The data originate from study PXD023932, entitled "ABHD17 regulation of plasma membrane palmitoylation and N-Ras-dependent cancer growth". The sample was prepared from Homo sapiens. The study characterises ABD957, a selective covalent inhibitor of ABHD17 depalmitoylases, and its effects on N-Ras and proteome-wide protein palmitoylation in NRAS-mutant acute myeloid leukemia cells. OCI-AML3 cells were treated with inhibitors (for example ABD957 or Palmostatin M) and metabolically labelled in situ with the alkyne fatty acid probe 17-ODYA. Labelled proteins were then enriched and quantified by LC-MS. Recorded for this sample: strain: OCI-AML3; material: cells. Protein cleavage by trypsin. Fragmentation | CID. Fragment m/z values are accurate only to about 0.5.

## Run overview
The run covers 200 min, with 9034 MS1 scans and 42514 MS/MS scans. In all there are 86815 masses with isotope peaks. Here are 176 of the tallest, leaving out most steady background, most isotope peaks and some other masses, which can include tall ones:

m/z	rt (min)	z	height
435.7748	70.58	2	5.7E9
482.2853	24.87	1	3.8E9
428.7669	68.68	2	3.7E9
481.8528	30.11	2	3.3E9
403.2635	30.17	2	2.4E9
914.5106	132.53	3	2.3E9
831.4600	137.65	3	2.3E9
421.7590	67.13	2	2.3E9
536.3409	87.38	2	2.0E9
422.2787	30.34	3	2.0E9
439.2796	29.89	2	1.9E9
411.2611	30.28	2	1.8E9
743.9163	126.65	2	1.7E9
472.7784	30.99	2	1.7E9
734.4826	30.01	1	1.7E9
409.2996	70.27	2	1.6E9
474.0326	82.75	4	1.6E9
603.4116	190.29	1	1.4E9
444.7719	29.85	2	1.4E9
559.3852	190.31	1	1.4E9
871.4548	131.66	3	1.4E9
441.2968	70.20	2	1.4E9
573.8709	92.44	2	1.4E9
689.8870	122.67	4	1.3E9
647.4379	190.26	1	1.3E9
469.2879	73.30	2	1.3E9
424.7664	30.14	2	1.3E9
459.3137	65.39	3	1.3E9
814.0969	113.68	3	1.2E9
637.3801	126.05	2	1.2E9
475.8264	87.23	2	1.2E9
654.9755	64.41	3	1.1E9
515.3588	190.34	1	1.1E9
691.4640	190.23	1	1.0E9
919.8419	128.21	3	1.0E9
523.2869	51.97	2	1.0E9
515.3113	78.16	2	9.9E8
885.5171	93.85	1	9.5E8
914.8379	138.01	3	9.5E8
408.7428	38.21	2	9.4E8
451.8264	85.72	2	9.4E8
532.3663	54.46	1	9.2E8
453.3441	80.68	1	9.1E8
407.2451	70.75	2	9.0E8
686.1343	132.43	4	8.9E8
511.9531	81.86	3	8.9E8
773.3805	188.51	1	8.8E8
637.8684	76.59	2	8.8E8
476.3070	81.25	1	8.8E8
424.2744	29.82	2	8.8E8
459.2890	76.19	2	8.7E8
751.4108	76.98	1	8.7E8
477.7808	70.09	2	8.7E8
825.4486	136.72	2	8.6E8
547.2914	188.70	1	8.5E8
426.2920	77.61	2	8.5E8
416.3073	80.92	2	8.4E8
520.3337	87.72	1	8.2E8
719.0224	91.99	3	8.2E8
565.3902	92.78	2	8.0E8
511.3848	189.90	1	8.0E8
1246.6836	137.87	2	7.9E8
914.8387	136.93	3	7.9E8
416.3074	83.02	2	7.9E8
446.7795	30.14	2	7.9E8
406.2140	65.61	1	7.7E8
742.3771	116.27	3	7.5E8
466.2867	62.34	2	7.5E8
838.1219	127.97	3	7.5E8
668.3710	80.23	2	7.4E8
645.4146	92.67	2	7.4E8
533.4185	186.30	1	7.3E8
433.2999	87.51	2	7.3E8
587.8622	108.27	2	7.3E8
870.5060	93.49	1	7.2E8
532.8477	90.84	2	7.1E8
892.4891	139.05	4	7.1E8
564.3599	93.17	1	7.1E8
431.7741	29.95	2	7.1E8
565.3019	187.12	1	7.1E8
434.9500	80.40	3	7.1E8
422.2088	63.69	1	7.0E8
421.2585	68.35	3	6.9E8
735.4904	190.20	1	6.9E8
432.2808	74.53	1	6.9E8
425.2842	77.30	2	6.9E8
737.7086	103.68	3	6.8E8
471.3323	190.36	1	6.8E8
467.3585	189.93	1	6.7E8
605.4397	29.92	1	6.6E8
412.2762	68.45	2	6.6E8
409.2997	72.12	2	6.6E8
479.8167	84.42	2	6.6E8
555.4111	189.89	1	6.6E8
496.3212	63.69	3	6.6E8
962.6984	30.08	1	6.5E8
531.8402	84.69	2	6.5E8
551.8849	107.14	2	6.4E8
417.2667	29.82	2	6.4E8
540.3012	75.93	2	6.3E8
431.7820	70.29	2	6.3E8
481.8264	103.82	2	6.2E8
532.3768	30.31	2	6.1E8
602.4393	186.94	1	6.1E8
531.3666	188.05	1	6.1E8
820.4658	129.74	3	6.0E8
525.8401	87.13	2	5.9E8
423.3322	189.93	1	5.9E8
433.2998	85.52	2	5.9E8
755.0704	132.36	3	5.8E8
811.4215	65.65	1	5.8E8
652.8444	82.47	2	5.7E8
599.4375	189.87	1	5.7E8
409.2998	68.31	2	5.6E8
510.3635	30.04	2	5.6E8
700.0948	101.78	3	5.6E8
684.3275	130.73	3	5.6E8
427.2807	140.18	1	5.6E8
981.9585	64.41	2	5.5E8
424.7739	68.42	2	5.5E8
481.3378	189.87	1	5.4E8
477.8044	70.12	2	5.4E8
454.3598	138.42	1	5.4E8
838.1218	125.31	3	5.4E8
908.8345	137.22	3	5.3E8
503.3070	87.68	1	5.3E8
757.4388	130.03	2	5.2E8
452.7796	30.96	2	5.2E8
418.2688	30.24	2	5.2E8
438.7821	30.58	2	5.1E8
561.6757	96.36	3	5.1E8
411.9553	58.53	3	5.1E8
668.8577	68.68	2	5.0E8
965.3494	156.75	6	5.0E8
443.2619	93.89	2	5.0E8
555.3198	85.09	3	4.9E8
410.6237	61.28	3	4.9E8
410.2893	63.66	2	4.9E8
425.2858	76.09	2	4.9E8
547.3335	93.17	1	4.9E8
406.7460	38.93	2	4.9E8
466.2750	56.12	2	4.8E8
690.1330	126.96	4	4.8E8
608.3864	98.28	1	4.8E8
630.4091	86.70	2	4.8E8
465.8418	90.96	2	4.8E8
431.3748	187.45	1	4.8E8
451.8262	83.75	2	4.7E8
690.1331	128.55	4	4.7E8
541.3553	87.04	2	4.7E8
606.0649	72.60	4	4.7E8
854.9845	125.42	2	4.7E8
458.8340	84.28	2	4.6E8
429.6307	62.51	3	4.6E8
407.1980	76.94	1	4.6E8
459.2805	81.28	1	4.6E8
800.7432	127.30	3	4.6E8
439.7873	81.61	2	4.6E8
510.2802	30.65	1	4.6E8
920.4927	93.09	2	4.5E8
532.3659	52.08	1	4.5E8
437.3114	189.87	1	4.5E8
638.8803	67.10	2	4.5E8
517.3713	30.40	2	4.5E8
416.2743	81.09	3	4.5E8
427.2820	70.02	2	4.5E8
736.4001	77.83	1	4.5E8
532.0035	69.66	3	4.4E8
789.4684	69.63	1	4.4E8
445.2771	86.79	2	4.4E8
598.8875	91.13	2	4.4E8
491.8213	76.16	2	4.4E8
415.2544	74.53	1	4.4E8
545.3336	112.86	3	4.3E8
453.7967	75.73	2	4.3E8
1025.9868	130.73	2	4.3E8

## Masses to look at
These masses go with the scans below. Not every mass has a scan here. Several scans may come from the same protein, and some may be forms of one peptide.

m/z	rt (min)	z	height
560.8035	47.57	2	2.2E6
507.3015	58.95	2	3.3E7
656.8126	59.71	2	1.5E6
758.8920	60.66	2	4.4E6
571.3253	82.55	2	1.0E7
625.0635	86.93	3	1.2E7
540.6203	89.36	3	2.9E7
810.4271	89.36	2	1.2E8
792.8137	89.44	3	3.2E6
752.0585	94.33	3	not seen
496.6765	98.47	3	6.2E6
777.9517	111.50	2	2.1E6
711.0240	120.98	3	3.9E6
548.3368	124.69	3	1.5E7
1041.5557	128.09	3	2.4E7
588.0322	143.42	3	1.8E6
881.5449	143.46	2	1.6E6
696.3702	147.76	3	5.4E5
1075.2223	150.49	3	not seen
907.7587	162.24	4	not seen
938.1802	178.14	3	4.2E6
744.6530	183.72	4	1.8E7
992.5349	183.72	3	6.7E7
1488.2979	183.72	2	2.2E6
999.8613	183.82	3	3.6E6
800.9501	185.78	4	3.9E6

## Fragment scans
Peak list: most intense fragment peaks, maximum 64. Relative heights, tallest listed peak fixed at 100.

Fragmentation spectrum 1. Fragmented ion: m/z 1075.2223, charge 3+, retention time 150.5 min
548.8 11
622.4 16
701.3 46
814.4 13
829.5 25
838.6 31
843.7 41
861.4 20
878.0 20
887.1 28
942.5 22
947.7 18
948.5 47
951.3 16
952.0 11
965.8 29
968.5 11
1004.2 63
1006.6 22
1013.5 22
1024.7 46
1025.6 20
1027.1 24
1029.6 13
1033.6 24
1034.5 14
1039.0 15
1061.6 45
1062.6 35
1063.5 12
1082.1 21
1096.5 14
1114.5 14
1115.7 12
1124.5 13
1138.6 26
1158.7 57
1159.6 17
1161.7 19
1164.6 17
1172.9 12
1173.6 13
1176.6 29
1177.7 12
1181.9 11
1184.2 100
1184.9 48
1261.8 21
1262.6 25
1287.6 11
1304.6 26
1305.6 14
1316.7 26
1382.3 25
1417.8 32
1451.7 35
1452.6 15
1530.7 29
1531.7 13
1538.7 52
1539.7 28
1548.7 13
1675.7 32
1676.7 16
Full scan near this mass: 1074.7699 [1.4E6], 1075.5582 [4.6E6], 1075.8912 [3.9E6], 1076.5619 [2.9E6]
Marked peaks: 861.4: y8, 948.5: y9 +S, 1061.6: y10 +L, 1176.6: y11 +D, 1304.6: y12 +Q, 1451.7: y13 +F, 1538.7: y14 +S, 1675.7: y15 +H, 838.6: y15^2+, 1262.6: y23^2+, 701.3: b4, 814.4: b5 +L, 942.5: b6 +Q, 1013.5: b7 +A, 1114.5: b8 +T, 1548.7: b12, 843.7: b13^2+ +H, 887.1: b14^2+ +S, 1024.7: b16^2+ +FQ, 1082.1: b17^2+ +D, 1138.6: b18^2+ +L, 1181.9: b19^2+ +S, 1382.3: b23^2+, 1417.8: b24^2+ +A, 1287.6: y12-NH3, 829.5: y15-H2O^2+, 1096.5: b8-H2O, 1530.7: b12-H2O, 878.0: b14-H2O^2+, 1316.7: b22-H2O^2+, 1062.6: y10 M+1, 1115.7: b8 M+1, 1177.7: y11 M+1, 1305.6: y12 M+1, 1452.6: y13 M+1, 1539.7: y14 M+1, 1676.7: y15 M+1
Proposed peptide: [TMT6plex]-QVEDLQATFSSIHSFQDLSSSILAQSR [firm]

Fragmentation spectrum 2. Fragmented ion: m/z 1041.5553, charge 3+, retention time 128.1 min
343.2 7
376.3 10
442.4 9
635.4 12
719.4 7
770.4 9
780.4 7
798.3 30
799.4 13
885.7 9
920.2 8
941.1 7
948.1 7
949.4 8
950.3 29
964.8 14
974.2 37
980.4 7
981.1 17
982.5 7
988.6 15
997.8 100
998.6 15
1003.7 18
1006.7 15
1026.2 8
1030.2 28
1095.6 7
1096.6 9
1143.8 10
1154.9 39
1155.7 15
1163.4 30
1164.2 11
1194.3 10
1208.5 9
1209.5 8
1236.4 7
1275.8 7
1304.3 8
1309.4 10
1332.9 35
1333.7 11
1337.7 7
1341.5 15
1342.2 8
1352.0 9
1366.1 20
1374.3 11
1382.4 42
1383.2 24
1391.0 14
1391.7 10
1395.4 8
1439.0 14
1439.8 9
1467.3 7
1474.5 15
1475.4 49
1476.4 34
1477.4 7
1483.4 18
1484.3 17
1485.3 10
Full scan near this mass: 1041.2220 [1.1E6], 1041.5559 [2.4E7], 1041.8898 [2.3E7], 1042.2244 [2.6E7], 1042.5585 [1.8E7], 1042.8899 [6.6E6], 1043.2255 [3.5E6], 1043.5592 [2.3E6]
Marked peaks: none
Proposed peptide: no reliable match

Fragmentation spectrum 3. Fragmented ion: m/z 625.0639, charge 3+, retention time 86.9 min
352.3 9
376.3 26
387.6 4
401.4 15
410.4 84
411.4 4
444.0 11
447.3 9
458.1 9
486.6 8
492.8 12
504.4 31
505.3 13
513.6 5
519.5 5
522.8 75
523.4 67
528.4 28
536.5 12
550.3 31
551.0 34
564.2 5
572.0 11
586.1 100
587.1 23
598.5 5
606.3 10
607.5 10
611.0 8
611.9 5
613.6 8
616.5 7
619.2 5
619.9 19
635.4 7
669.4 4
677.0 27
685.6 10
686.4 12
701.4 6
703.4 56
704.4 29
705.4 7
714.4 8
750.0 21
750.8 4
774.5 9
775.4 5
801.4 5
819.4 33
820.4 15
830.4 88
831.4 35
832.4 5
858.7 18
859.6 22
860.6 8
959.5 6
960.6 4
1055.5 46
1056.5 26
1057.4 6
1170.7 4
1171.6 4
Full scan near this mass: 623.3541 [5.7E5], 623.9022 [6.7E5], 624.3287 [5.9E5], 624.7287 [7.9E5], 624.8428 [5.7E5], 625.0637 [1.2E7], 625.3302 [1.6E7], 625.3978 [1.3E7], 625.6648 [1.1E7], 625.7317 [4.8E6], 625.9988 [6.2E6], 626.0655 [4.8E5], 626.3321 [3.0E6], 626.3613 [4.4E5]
Marked peaks: 376.3: y1 +K[TMT6plex], 606.3: y3 +TE, 703.4: y4 +P, 352.3: y4^2+, 774.5: y5 +A, 387.6: y5^2+, 959.5: y7 +GQ, 801.4: b3 +[TMT6plex]-K[TMT6plex]IT, 401.4: b3^2+, 458.1: b4^2+ +I, 486.6: b5^2+ +G, 550.3: b6^2+ +Q, 1170.7: b7 +A, 586.1: b7^2+, 686.4: y4-NH3, 619.2: parent-H2O^3+, 704.4: y4 M+1, 775.4: y5 M+1, 960.6: y7 M+1
Proposed peptide: [TMT6plex]-K[TMT6plex]ITIGQAPTEK[TMT6plex] [firm]

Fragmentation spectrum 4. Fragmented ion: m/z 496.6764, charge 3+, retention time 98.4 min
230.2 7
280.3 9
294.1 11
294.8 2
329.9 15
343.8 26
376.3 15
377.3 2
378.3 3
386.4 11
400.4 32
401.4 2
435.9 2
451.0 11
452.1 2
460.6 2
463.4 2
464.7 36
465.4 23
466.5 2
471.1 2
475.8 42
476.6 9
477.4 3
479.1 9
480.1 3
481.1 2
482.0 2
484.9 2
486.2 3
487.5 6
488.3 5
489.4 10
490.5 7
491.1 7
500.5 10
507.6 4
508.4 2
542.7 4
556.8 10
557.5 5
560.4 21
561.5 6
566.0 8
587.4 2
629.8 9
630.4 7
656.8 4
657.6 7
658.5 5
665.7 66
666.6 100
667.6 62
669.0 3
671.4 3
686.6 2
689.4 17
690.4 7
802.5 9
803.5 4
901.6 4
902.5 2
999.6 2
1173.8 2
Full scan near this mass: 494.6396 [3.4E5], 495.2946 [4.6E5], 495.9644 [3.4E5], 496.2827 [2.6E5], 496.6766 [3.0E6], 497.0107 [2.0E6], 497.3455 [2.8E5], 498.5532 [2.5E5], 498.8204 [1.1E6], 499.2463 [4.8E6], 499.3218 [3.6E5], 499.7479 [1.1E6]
Marked peaks: 376.3: y1 +K[TMT6plex], 489.4: y2 +L, 560.4: y3 +A, 689.4: y4 +E, 802.5: y5 +L, 901.6: y6 +V, 587.4: b1 +[TMT6plex]-K[TMT6plex], 294.1: b1^2+, 686.6: b2 +V, 343.8: b2^2+, 400.4: b3^2+ +L, 464.7: b4^2+ +E, 999.6: b5 +A, 500.5: b5^2+, 556.8: b6^2+ +L, 671.4: y4-H2O, 377.3: y1 M+1, 561.5: y3 M+1, 690.4: y4 M+1, 803.5: y5 M+1, 902.5: y6 M+1
Proposed peptide: [TMT6plex]-K[TMT6plex]VLEALK[TMT6plex] [firm]

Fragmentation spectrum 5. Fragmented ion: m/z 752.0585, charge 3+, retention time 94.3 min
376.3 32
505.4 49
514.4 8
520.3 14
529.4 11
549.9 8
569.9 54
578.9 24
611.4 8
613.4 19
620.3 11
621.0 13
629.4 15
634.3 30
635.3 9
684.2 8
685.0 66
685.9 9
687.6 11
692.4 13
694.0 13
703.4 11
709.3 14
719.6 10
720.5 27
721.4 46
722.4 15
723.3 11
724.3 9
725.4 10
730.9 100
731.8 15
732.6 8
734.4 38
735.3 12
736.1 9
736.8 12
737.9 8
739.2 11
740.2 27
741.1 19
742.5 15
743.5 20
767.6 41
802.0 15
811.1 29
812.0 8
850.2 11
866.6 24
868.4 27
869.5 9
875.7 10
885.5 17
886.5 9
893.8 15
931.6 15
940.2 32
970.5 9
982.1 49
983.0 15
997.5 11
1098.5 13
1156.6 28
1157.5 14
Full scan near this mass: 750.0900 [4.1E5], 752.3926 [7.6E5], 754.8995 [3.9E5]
Marked peaks: 376.3: y1 +K[TMT6plex], 505.4: y2 +E, 634.3: y3 +E, 721.4: y4 +S, 868.4: y5 +F, 997.5: y6 +E, 1098.5: y7 +T, 549.9: y7^2+, 514.4: b3 +[TMT6plex]-GQV, 613.4: b4 +V, 742.5: b5 +E, 970.5: b7 +NN, 529.4: b8^2+ +S, 1156.6: b9 +V, 578.9: b9^2+, 629.4: b10^2+ +T, 694.0: b11^2+ +E, 767.6: b12^2+ +F, 811.1: b13^2+ +S, 875.7: b14^2+ +E, 940.2: b15^2+ +E, 725.4: b5-NH3, 520.3: b8-H2O^2+, 569.9: b9-H2O^2+, 620.3: b10-H2O^2+, 685.0: b11-H2O^2+, 802.0: b13-H2O^2+, 866.6: b14-H2O^2+, 635.3: y3 M+1, 722.4: y4 M+1, 869.5: y5 M+1, 1157.5: b9 M+1
Proposed peptide: [TMT6plex]-GQVVENNSVTEFSEEK[TMT6plex] [firm]

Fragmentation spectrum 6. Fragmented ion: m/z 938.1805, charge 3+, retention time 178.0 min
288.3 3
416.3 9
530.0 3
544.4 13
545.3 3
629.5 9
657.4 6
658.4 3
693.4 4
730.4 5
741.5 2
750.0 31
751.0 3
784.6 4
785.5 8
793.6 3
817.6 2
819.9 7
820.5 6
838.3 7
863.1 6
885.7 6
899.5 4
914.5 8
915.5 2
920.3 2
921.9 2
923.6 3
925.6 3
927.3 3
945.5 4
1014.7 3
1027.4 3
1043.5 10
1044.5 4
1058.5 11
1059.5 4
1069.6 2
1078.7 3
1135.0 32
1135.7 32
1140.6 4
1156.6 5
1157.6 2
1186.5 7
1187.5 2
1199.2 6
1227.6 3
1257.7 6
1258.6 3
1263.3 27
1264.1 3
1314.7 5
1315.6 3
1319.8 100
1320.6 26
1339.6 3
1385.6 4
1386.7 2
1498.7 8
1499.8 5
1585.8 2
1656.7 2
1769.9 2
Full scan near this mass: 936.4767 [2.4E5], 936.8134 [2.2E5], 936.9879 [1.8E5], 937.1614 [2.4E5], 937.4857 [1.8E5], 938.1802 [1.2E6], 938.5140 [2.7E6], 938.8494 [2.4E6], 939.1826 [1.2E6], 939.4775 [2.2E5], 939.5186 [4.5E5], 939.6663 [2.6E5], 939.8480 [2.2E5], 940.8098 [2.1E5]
Marked peaks: 288.3: y2 +IR, 416.3: y3 +Q, 544.4: y4 +Q, 657.4: y5 +L, 785.5: y6 +Q, 914.5: y7 +E, 1043.5: y8 +E, 1156.6: y9 +L, 1227.6: y10 +A, 1314.7: y11 +S, 730.4: b4, 945.5: b6 +SQ, 1058.5: b7 +I, 1186.5: b8 +Q, 1257.7: b9 +A, 629.5: b9^2+, 1385.6: b10 +Q, 1498.7: b11 +I, 750.0: b11^2+, 1585.8: b12 +S, 793.6: b12^2+, 1769.9: b14 +AL, 885.7: b14^2+, 1014.7: b16^2+ +EE, 1078.7: b17^2+ +Q, 1135.0: b18^2+ +L, 1199.2: b19^2+ +Q, 1263.3: b20^2+ +Q, 1319.8: b21^2+ +I, 925.6: y16-H2O^2+, 1069.6: b17-H2O^2+, 545.3: y4 M+1, 658.4: y5 M+1, 915.5: y7 M+1, 1044.5: y8 M+1, 1059.5: b7 M+1, 1157.6: y9 M+1, 1187.5: b8 M+1, 1258.6: b9 M+1, 1315.6: y11 M+1, 1386.7: b10 M+1, 1499.8: b11 M+1
Proposed peptide: [TMT6plex]-C[Carbamidomethyl]VQLSQIQAQISALEEQLQQIR [firm]

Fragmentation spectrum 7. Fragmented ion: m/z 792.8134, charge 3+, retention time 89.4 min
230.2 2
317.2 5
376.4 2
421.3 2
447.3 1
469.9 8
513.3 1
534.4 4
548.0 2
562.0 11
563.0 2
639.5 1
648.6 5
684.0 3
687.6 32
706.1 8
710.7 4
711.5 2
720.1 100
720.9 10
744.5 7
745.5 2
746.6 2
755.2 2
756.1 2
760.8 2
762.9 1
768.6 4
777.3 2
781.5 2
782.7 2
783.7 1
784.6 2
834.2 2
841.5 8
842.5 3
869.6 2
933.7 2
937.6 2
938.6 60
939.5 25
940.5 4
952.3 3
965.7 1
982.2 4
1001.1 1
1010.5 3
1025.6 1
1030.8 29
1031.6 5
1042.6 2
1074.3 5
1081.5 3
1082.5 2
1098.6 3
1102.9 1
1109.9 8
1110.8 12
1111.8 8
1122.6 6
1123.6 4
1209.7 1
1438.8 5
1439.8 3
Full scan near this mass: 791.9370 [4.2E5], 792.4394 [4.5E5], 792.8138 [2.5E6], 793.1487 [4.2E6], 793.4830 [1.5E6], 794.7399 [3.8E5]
Marked peaks: 376.4: y1 +K[TMT6plex], 447.3: y2 +A, 534.4: y3 +S, 744.5: y5 +PL, 841.5: y6 +P, 421.3: y6^2+, 938.6: y7 +P, 469.9: y7^2+, 648.6: y8^2+ +K[TMT6plex], 684.0: y9^2+ +A, 755.2: y11^2+ +AA, 933.7: y16^2+, 982.2: y17^2+ +P, 1030.8: y18^2+ +P, 687.6: y18^3+, 317.2: b1 +[TMT6plex]-S, 781.5: b7, 1010.5: b10 +SAA, 1081.5: b11 +A, 1438.8: b12 +K[TMT6plex], 768.6: b13^2+ +P, 745.5: y5 M+1, 842.5: y6 M+1, 1082.5: b11 M+1, 1439.8: b12 M+1
Proposed peptide: [TMT6plex]-SPPGAAASAAAK[TMT6plex]PPPLSAK[TMT6plex] [firm]

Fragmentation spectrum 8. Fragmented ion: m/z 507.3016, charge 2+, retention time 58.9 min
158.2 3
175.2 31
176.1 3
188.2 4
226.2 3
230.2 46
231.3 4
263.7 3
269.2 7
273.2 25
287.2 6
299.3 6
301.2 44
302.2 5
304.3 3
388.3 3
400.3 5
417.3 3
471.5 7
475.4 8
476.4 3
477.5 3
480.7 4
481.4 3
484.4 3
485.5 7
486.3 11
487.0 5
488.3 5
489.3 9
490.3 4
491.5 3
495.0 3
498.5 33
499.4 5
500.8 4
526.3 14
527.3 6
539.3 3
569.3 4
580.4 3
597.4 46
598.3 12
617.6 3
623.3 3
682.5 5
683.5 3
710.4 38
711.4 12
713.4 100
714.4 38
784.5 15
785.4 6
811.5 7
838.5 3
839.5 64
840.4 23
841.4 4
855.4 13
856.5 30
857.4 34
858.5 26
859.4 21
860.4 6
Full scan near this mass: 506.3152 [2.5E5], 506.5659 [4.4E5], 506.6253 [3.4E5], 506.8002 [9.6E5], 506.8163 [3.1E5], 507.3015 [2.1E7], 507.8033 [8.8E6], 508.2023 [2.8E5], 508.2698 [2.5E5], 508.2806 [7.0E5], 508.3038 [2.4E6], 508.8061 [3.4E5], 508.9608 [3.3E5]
Marked peaks: 175.2: y1 +R, 304.3: y2 +E, 417.3: y3 +L, 488.3: y4 +A, 713.4: y6 +PQ, 301.2: b1 +[TMT6plex]-A, 526.3: b3 +PQ, 597.4: b4 +A, 710.4: b5 +L, 839.5: b6 +E, 158.2: y1-NH3, 287.2: y2-NH3, 400.3: y3-NH3, 580.4: b4-NH3, 273.2: a1, 569.3: a4, 811.5: a6, 498.5: parent-H2O^2+, 527.3: b3 M+1, 711.4: b5 M+1, 714.4: y6 M+1, 840.4: b6 M+1
Proposed peptide: [TMT6plex]-APQALER [good]

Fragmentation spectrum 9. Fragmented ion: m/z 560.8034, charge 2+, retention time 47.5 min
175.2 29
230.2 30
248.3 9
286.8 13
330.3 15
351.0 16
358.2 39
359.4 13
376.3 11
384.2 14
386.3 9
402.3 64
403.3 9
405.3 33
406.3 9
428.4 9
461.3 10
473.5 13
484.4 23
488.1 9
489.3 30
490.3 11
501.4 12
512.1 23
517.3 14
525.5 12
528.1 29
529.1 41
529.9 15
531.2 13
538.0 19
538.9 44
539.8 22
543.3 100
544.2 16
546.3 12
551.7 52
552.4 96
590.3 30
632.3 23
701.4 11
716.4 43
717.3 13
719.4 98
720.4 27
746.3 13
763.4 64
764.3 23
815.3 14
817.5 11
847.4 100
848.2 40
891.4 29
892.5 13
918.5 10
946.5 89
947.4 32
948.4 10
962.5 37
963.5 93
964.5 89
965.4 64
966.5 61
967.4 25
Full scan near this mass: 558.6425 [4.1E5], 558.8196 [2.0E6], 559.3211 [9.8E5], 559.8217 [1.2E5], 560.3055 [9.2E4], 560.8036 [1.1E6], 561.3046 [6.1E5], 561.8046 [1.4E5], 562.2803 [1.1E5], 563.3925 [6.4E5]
Marked peaks: 175.2: y1 +R, 402.3: y3 +QV, 632.3: y5 +TE, 763.4: y6 +M, 358.2: b1 +[TMT6plex]-Q, 489.3: b2 +M, 590.3: b3 +T, 719.4: b4 +E, 847.4: b5 +Q, 946.5: b6 +V, 384.2: y3-H2O, 701.4: b4-H2O, 330.3: a1, 461.3: a2, 918.5: a6, 551.7: parent-H2O^2+, 359.4: b1 M+1, 403.3: y3 M+1, 490.3: b2 M+1, 720.4: b4 M+1, 764.3: y6 M+1, 848.2: b5 M+1, 947.4: b6 M+1
Proposed peptide: [TMT6plex]-QMTEQVR [firm]

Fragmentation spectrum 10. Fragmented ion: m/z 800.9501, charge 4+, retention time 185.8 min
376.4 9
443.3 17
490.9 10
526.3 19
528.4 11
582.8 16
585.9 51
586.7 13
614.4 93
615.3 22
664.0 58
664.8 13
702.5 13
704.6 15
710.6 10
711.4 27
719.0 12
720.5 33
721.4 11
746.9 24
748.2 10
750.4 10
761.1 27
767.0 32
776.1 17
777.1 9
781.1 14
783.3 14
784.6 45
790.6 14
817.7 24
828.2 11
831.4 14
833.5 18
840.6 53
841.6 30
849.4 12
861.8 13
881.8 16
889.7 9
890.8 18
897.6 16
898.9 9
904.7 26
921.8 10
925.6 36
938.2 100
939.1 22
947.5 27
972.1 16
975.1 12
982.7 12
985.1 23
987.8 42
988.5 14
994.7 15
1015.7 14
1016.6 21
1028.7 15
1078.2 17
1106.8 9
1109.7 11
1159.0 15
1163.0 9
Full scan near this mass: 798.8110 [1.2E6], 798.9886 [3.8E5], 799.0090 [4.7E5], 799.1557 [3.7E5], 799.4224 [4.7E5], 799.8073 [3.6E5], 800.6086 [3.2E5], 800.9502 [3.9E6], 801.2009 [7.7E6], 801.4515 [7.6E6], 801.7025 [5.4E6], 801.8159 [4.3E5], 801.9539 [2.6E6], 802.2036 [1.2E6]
Marked peaks: 376.4: y1 +K[TMT6plex], 585.9: y8^2+, 614.4: y9^2+ +G, 664.0: y10^2+ +V, 784.6: y12^2+ +QL, 897.6: y14^2+ +IL, 982.7: y16^2+ +GL, 833.5: b6, 761.1: b13^2+, 817.7: b14^2+ +L, 938.2: b16^2+ +QL, 987.8: b17^2+ +V, 1159.0: b21^2+, 720.5: b5 or y11^2+
Proposed peptide: [TMT6plex]-QSGAFLSTSEGLILQLVGDAVHPQFK[TMT6plex] [firm]

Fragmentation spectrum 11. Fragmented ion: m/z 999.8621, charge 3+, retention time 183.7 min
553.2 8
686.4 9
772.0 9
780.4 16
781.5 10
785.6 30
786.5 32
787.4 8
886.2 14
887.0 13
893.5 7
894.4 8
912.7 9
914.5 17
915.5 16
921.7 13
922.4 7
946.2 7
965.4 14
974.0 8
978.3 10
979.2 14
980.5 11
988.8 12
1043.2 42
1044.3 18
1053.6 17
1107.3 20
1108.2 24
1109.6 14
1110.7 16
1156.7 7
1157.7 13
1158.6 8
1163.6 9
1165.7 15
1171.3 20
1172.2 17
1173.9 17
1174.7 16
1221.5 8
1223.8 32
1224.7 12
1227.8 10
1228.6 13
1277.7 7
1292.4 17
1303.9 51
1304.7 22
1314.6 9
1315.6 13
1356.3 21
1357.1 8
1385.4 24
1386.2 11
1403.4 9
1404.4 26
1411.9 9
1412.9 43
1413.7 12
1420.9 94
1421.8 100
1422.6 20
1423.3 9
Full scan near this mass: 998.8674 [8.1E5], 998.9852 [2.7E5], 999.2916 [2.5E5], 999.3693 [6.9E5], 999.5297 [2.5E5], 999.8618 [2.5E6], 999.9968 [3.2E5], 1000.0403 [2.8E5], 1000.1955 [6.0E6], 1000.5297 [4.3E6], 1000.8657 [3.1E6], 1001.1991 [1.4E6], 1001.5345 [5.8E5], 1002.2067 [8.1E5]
Marked peaks: none
Proposed peptide: unidentified

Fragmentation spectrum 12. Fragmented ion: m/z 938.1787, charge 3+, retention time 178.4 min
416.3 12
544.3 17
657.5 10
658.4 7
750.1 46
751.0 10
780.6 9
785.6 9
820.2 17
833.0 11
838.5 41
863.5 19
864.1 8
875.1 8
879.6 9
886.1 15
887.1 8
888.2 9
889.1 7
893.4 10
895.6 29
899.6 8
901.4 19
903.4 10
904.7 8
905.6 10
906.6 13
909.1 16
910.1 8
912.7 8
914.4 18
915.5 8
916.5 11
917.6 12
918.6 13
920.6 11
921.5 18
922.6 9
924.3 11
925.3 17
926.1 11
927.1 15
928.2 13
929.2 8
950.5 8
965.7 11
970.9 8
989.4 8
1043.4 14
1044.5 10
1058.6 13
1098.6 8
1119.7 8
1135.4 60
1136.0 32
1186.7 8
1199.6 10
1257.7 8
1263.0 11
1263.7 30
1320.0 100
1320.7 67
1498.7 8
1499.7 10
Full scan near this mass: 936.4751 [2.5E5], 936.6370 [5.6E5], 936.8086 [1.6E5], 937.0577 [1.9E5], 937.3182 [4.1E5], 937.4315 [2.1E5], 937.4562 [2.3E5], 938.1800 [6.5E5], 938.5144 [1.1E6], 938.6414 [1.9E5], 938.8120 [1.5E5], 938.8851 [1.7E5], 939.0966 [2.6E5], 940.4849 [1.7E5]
The same precursor as scan 6 and at about the same time. Recurring here: scan 6's b18^2+, b21^2+, y3, y4, y5, y6, y7 and y8.
Marked peaks: 416.3: y3 +QIR, 544.3: y4 +Q, 657.5: y5 +L, 785.6: y6 +Q, 914.4: y7 +E, 1043.4: y8 +E, 1098.6: y19^2+, 1058.6: b7, 1186.7: b8 +Q, 1257.7: b9 +A, 1498.7: b11 +QI, 750.1: b11^2+, 1135.4: b18^2+, 1320.0: b21^2+ +QQI, 989.4: y17-H2O^2+, 915.5: y7 M+1, 1044.5: y8 M+1
Proposed peptide: [TMT6plex]-C[Carbamidomethyl]VQLSQIQAQISALEEQLQQIR [good]

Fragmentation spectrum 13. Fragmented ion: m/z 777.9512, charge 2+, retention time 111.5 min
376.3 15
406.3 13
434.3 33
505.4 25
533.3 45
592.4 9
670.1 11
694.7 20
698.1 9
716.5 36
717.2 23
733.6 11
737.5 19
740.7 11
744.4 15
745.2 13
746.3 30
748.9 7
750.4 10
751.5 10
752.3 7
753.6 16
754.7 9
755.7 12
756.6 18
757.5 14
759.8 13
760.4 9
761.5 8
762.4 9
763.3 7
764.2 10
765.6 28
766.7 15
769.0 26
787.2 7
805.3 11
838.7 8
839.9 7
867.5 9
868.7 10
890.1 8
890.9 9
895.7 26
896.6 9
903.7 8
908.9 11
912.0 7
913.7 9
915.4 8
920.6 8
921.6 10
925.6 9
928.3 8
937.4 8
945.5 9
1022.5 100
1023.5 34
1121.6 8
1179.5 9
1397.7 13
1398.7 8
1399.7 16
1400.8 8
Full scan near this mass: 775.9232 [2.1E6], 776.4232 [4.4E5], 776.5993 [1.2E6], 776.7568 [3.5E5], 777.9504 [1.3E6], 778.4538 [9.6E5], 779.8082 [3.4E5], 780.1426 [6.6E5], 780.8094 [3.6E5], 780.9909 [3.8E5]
Marked peaks: 376.3: y1 +K[TMT6plex], 868.7: y5, 925.6: y6 +G, 1022.5: y7 +P, 1121.6: y8 +V, 434.3: b2 +[TMT6plex]-GF, 533.3: b3 +V, 937.4: b7, 1179.5: b9 +LE, 406.3: a2, 505.4: y2 or a3, 769.0: parent-H2O^2+, 1023.5: y7 M+1
Proposed peptide: [TMT6plex]-GFVPGSYLEK[TMT6plex] [firm]

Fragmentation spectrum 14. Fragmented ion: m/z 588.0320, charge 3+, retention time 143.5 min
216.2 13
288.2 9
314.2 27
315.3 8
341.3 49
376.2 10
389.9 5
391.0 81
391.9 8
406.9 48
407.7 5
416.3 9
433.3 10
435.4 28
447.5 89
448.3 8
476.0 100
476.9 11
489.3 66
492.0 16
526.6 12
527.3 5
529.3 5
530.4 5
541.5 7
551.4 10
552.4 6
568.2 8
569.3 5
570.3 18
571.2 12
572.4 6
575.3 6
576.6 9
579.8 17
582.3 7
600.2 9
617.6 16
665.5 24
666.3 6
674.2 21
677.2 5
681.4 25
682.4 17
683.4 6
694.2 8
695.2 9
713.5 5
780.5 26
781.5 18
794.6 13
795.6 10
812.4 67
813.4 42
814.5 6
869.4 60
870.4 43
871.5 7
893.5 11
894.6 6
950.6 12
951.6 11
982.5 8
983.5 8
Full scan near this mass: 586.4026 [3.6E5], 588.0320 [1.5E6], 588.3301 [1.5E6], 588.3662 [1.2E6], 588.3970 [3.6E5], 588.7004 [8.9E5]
Marked peaks: 288.2: y2 +LR, 416.3: y3 +Q, 529.3: y4 +I, 600.2: y5 +A, 812.4: y7 +PD, 406.9: y7^2+, 869.4: y8 +G, 435.4: y8^2+, 982.5: y9 +L, 492.0: y9^2+, 541.5: y10^2+ +V, 568.2: b4, 681.4: b5 +L, 341.3: b5^2+, 780.5: b6 +V, 391.0: b6^2+, 893.5: b7 +L, 447.5: b7^2+, 950.6: b8 +G, 476.0: b8^2+, 617.6: b11^2+ +PDA, 674.2: b12^2+ +I, 794.6: b14^2+ +QL, 813.4: y7 M+1, 870.4: y8 M+1, 894.6: b7 M+1
Proposed peptide: [TMT6plex]-GPALLVLGPDAIQLR [firm]

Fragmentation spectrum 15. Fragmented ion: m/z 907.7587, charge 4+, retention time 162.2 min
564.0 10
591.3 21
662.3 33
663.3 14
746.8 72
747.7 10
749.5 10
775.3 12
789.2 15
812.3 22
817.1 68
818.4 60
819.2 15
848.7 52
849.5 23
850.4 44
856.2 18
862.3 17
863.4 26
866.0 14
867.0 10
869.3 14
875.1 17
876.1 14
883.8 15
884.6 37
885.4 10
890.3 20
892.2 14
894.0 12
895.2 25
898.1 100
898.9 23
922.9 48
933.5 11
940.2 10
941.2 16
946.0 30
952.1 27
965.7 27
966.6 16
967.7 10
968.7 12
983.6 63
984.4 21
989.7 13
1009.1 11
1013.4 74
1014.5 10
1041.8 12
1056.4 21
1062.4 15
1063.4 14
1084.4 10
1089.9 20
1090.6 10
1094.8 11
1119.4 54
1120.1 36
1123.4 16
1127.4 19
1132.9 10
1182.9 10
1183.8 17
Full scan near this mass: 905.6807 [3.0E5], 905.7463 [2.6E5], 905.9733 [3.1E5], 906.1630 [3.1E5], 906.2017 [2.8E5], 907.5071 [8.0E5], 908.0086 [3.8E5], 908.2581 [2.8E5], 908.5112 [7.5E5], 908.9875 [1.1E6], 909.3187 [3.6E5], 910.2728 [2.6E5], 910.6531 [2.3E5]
Marked peaks: 591.3: y5, 662.3: y6 +A, 775.3: y7 +L, 862.3: y8 +S, 933.5: y9 +A, 1062.4: y10 +E, 884.6: b6, 1119.4: b16^2+, 663.3: y6 M+1, 885.4: b6 M+1
Proposed peptide: [TMT6plex]-NVQALEIELQSQLALK[TMT6plex]QSLEASLAETEGR selected as M+1 [good]

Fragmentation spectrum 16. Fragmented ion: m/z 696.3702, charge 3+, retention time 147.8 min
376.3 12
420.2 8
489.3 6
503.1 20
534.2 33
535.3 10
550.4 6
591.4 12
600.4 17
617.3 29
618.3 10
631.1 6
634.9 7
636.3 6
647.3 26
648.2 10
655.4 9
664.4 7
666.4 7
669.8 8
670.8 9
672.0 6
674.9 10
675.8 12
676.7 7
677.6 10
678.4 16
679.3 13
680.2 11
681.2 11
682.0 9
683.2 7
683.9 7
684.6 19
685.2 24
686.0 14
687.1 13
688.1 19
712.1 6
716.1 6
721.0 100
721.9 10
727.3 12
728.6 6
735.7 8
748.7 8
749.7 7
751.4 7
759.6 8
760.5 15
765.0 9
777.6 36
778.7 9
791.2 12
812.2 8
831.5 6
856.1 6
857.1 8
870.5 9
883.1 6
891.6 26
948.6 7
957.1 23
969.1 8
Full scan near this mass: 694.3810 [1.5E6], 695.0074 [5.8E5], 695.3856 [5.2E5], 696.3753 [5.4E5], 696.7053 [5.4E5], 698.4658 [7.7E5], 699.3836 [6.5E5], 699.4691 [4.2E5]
Marked peaks: 420.2: y3 +NMR, 534.2: y4 +N, 647.3: y5 +L, 760.5: y6 +L, 617.3: b4, 664.4: b11^2+, 721.0: b12^2+ +L, 777.6: b13^2+ +L, 891.6: b15^2+ +NN, 957.1: b16^2+ +M, 870.5: b7 or y7-H2O, 535.3: y4 M+1, 618.3: b4 M+1, 648.2: y5 M+1
Proposed peptide: [TMT6plex]-MNAAPGVDLTQLLNNMR [good]

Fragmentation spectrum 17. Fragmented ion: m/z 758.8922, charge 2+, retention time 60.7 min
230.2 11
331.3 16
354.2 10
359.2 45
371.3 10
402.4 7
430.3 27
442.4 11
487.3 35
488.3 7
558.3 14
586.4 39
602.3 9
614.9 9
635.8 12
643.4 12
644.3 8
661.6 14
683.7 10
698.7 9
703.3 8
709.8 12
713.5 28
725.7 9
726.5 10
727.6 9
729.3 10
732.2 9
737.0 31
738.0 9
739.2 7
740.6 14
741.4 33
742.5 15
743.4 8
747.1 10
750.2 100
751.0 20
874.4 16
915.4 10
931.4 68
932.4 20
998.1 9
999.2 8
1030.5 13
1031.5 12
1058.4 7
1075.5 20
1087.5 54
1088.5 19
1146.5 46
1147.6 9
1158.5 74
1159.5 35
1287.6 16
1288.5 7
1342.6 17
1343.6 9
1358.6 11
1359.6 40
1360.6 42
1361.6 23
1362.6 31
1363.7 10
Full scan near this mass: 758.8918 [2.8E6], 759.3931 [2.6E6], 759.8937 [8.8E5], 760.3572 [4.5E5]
Marked peaks: 371.3: y3 +PVR, 442.4: y4 +A, 602.3: y5 +C[Carbamidomethyl], 703.3: y6 +T, 874.4: y8 +NG, 931.4: y9 +G, 1030.5: y10 +V, 1087.5: y11 +G, 1158.5: y12 +A, 359.2: b1 +[TMT6plex]-E, 430.3: b2 +A, 487.3: b3 +G, 586.4: b4 +V, 643.4: b5 +G, 915.4: b8 +NGT, 1075.5: b9 +C[Carbamidomethyl], 1146.5: b10 +A, 1342.6: b12 +PV, 354.2: y3-NH3, 1058.4: b9-NH3, 331.3: a1, 402.4: a2, 558.3: a4, 750.2: parent-H2O^2+, 488.3: b3 M+1, 932.4: y9 M+1, 1088.5: y11 M+1, 1147.6: b10 M+1, 1159.5: y12 M+1, 1343.6: b12 M+1
Proposed peptide: [TMT6plex]-EAGVGNGTC[Carbamidomethyl]APVR [firm]

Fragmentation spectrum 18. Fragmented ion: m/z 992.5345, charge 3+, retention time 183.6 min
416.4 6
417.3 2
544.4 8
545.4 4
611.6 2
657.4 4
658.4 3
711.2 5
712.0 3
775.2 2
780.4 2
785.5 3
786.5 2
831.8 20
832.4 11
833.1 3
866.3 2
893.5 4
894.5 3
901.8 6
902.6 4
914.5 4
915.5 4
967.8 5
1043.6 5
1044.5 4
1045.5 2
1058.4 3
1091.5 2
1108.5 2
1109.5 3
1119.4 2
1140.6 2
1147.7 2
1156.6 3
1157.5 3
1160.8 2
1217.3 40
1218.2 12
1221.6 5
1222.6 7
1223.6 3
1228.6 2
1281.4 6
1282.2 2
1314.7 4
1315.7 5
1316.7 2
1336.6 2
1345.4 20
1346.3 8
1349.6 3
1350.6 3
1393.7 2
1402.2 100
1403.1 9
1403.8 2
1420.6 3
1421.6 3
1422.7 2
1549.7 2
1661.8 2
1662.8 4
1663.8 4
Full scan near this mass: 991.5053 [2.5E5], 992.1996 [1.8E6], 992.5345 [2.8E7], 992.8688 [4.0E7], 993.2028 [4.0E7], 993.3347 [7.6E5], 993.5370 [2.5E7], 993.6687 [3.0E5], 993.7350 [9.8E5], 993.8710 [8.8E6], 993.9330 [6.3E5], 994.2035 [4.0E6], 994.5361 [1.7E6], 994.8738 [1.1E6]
Compared with scan 6, this peptide measures about 163.06 Da heavier. Recurring here: scan 6's y3, y4, y5, y6, y7, y8, y9 and y11. Shifted by that mass: scan 6's b4 to 893.5 (b5 here), b6 to 1108.5 (b7 here), b7 to 1221.6 (b8 here), b8 to 1349.6 (b9 here), b9 to 1420.6 (b10 here).
Marked peaks: 416.4: y3 +QIR, 544.4: y4 +Q, 657.4: y5 +L, 785.5: y6 +Q, 914.5: y7 +E, 1043.6: y8 +E, 1156.6: y9 +L, 1314.7: y11 +SA, 780.4: b4, 893.5: b5 +L, 1108.5: b7 +SQ, 1221.6: b8 +I, 1349.6: b9 +Q, 1420.6: b10 +A, 1661.8: b12 +QI, 831.8: b12^2+, 417.3: y3 M+1, 894.5: b5 M+1, 1044.5: y8 M+1
Proposed peptide: [TMT6plex]-YC[Carbamidomethyl]VQLSQIQAQISALEEQLQQIR [good]

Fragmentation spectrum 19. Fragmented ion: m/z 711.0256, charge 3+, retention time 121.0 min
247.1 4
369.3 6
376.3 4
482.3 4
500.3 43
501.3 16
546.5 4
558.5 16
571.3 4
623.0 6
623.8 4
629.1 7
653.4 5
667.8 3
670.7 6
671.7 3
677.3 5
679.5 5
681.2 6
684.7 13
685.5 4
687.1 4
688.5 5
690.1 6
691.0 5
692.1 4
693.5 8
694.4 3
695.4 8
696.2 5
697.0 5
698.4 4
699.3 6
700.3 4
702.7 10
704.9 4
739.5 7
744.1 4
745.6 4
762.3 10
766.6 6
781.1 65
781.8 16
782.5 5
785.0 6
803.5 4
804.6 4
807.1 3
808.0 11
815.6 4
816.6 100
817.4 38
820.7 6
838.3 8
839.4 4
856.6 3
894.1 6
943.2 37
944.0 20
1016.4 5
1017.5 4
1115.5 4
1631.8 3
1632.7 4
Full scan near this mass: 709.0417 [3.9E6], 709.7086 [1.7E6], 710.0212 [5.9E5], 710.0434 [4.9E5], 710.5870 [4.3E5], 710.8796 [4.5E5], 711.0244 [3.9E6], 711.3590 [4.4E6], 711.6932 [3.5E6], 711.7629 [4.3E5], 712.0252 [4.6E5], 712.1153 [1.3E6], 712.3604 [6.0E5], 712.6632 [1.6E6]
Marked peaks: 247.1: y2 +DL, 500.3: y5 +PGV, 571.3: y6 +A, 803.5: b6, 558.5: b9^2+ +VNV, 623.0: b10^2+ +E, 745.6: b12^2+ +MN, 781.1: b13^2+ +A, 1631.8: b14 +A, 816.6: b14^2+, 943.2: b17^2+ +PGV, 482.3: y5-H2O, 679.5: b11-H2O^2+, 501.3: y5 M+1, 1632.7: b14 M+1
Proposed peptide: [TMT6plex]-NVSTGDVNVEMNAAPGVDL [good]

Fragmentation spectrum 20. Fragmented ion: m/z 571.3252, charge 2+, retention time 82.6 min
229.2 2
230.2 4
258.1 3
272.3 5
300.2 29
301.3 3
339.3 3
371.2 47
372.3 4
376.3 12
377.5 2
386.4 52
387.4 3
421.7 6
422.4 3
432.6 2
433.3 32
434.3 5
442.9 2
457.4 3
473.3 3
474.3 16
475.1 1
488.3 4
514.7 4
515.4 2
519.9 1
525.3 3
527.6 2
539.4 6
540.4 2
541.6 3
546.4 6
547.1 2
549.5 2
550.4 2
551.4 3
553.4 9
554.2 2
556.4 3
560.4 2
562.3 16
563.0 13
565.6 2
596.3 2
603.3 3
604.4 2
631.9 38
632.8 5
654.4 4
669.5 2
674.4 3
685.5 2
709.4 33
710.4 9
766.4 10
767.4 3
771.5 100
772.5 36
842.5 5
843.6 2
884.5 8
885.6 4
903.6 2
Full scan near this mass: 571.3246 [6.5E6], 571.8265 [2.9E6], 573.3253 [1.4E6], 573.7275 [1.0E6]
Marked peaks: 376.3: y1 +K[TMT6plex], 433.3: y2 +G, 546.4: y3 +L, 674.4: y4 +Q, 771.5: y5 +P, 386.4: y5^2+, 842.5: y6 +A, 300.2: b3 +[Acetyl]-ADA, 371.2: b4 +A, 596.3: b6 +PQ, 709.4: b7 +L, 766.4: b8 +G, 562.3: parent-H2O^2+, 372.3: b4 M+1, 377.5: y1 M+1, 434.3: y2 M+1, 710.4: b7 M+1, 767.4: b8 M+1, 772.5: y5 M+1, 843.6: y6 M+1
Proposed peptide: [Acetyl]-ADAAPQLGK[TMT6plex] [firm]

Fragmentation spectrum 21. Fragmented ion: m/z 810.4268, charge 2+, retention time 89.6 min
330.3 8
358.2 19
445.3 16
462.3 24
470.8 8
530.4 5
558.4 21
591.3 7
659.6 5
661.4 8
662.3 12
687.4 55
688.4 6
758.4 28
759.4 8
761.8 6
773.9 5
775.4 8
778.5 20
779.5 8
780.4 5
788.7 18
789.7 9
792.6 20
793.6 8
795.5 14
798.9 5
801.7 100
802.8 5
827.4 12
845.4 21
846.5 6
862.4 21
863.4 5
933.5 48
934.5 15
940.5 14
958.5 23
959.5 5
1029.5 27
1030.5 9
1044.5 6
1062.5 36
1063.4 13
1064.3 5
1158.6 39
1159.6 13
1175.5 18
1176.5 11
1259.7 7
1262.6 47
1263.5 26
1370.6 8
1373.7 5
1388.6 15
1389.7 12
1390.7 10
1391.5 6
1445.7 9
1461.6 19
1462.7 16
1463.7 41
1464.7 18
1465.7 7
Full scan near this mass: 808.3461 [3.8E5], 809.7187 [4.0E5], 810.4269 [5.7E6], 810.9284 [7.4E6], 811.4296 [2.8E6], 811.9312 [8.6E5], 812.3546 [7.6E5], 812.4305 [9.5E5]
Marked peaks: 462.3: y4, 591.3: y5 +E, 662.3: y6 +A, 775.4: y7 +L, 862.4: y8 +S, 933.5: y9 +A, 1062.5: y10 +E, 1175.5: y11 +L, 1262.6: y12 +S, 358.2: b1 +[TMT6plex]-Q, 445.3: b2 +S, 558.4: b3 +L, 687.4: b4 +E, 758.4: b5 +A, 845.4: b6 +S, 958.5: b7 +L, 1029.5: b8 +A, 1158.6: b9 +E, 1259.7: b10 +T, 1388.6: b11 +E, 1445.7: b12 +G, 1044.5: y10-H2O, 827.4: b6-H2O, 940.5: b7-H2O, 1370.6: b11-H2O, 330.3: a1, 530.4: a3, 801.7: parent-H2O^2+, 688.4: b4 M+1, 759.4: b5 M+1, 846.5: b6 M+1, 863.4: y8 M+1, 934.5: y9 M+1, 959.5: b7 M+1, 1030.5: b8 M+1, 1063.4: y10 M+1, 1159.6: b9 M+1, 1176.5: y11 M+1, 1263.5: y12 M+1, 1389.7: b11 M+1
Proposed peptide: [TMT6plex]-QSLEASLAETEGR [firm]

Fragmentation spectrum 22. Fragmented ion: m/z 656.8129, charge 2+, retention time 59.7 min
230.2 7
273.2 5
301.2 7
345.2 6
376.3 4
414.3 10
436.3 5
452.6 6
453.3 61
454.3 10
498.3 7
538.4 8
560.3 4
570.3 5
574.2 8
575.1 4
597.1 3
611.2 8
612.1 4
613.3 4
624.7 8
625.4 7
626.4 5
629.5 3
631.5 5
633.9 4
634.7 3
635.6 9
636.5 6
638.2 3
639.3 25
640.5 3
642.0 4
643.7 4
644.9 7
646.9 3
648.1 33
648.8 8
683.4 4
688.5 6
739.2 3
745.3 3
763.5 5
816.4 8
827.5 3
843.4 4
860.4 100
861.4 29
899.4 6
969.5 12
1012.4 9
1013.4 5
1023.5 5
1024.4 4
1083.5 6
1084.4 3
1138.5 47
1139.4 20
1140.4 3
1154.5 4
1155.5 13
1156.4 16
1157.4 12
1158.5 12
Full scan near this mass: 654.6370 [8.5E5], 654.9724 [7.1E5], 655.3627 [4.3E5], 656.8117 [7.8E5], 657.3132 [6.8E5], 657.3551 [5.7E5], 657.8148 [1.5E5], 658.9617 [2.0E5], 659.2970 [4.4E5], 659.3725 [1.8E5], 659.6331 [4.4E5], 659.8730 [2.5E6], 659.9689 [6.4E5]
Marked peaks: 453.3: y3 +YDR, 625.4: y5 +GD, 899.4: y7 +C[Carbamidomethyl]N, 1012.4: y8 +L, 301.2: b1 +[TMT6plex]-A, 414.3: b2 +L, 574.2: b3 +C[Carbamidomethyl], 688.5: b4 +N, 745.3: b5 +G, 860.4: b6 +D, 1023.5: b7 +Y, 1138.5: b8 +D, 843.4: b6-NH3, 648.1: parent-H2O^2+, 454.3: y3 M+1, 575.1: b3 M+1, 861.4: b6 M+1, 1013.4: y8 M+1, 1024.4: b7 M+1, 1139.4: b8 M+1
Proposed peptide: [TMT6plex]-ALC[Carbamidomethyl]NGDYDR [firm]

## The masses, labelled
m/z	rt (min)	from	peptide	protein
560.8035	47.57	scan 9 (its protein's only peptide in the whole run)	[TMT6plex]-QMTEQVR	NUP85 (rests on one peptide)
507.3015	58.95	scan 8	[TMT6plex]-APQALER	IRF2BP2
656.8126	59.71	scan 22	[TMT6plex]-ALC[Carbamidomethyl]NGDYDR	CPNE8 (or a close relative)
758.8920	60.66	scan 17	[TMT6plex]-EAGVGNGTC[Carbamidomethyl]APVR	DCPS
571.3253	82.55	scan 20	[Acetyl]-ADAAPQLGK[TMT6plex]	DCPS
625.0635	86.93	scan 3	[TMT6plex]-K[TMT6plex]ITIGQAPTEK[TMT6plex]	MTHFD1
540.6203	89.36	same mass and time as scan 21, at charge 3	[TMT6plex]-QSLEASLAETEGR	KRT10 (or a close relative), a contaminant
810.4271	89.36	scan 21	[TMT6plex]-QSLEASLAETEGR	KRT10 (or a close relative), a contaminant
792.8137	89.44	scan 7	[TMT6plex]-SPPGAAASAAAK[TMT6plex]PPPLSAK[TMT6plex]	IRF2BP2
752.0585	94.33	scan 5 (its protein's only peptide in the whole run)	[TMT6plex]-GQVVENNSVTEFSEEK[TMT6plex]	RIOK2 (rests on one peptide)
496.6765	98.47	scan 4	[TMT6plex]-K[TMT6plex]VLEALK[TMT6plex]	PCNA (or a close relative)
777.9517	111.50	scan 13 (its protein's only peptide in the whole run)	[TMT6plex]-GFVPGSYLEK[TMT6plex]	PSTPIP1 (rests on one peptide)
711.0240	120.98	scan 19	[TMT6plex]-NVSTGDVNVEMNAAPGVDL	KRT10 (or a close relative), a contaminant
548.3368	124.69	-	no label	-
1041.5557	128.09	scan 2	no label	-
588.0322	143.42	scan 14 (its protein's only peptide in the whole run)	[TMT6plex]-GPALLVLGPDAIQLR	DOK3 (rests on one peptide)
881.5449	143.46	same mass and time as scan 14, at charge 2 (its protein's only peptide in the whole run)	[TMT6plex]-GPALLVLGPDAIQLR	DOK3 (rests on one peptide)
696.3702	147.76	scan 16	[TMT6plex]-MNAAPGVDLTQLLNNMR	KRT10 (or a close relative), a contaminant
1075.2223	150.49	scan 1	[TMT6plex]-QVEDLQATFSSIHSFQDLSSSILAQSR	PLIN3
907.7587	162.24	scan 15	[TMT6plex]-NVQALEIELQSQLALK[TMT6plex]QSLEASLAETEGR selected as M+1	KRT10 (or a close relative), a contaminant
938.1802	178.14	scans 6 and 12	[TMT6plex]-C[Carbamidomethyl]VQLSQIQAQISALEEQLQQIR	KRT10 (or a close relative), a contaminant
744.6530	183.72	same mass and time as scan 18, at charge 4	[TMT6plex]-YC[Carbamidomethyl]VQLSQIQAQISALEEQLQQIR	KRT10 (or a close relative), a contaminant
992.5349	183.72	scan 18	[TMT6plex]-YC[Carbamidomethyl]VQLSQIQAQISALEEQLQQIR	KRT10 (or a close relative), a contaminant
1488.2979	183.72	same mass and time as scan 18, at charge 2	[TMT6plex]-YC[Carbamidomethyl]VQLSQIQAQISALEEQLQQIR	KRT10 (or a close relative), a contaminant
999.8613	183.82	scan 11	no label	-
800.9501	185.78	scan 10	[TMT6plex]-QSGAFLSTSEGLILQLVGDAVHPQFK[TMT6plex]	ISOC2

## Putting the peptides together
- Scans 6, 12, 15, 16, 18, 19 and 21: 6 peptides of Keratin, type I cytoskeletal 10 (KRT10, P13645), a common contaminant. These scans cover residues 296-322 and 371-422 of its 584 residues.
- Scans 7 and 8: 2 peptides of Interferon regulatory factor 2-binding protein 2 (IRF2BP2, Q7Z5L9). These scans cover residues 71-89 and 110-116 of its 587 residues.
- Scans 17 and 20: 2 peptides of m7GpppX diphosphatase (DCPS, Q96C86). These scans cover residues 2-10 and 29-41 of its 337 residues.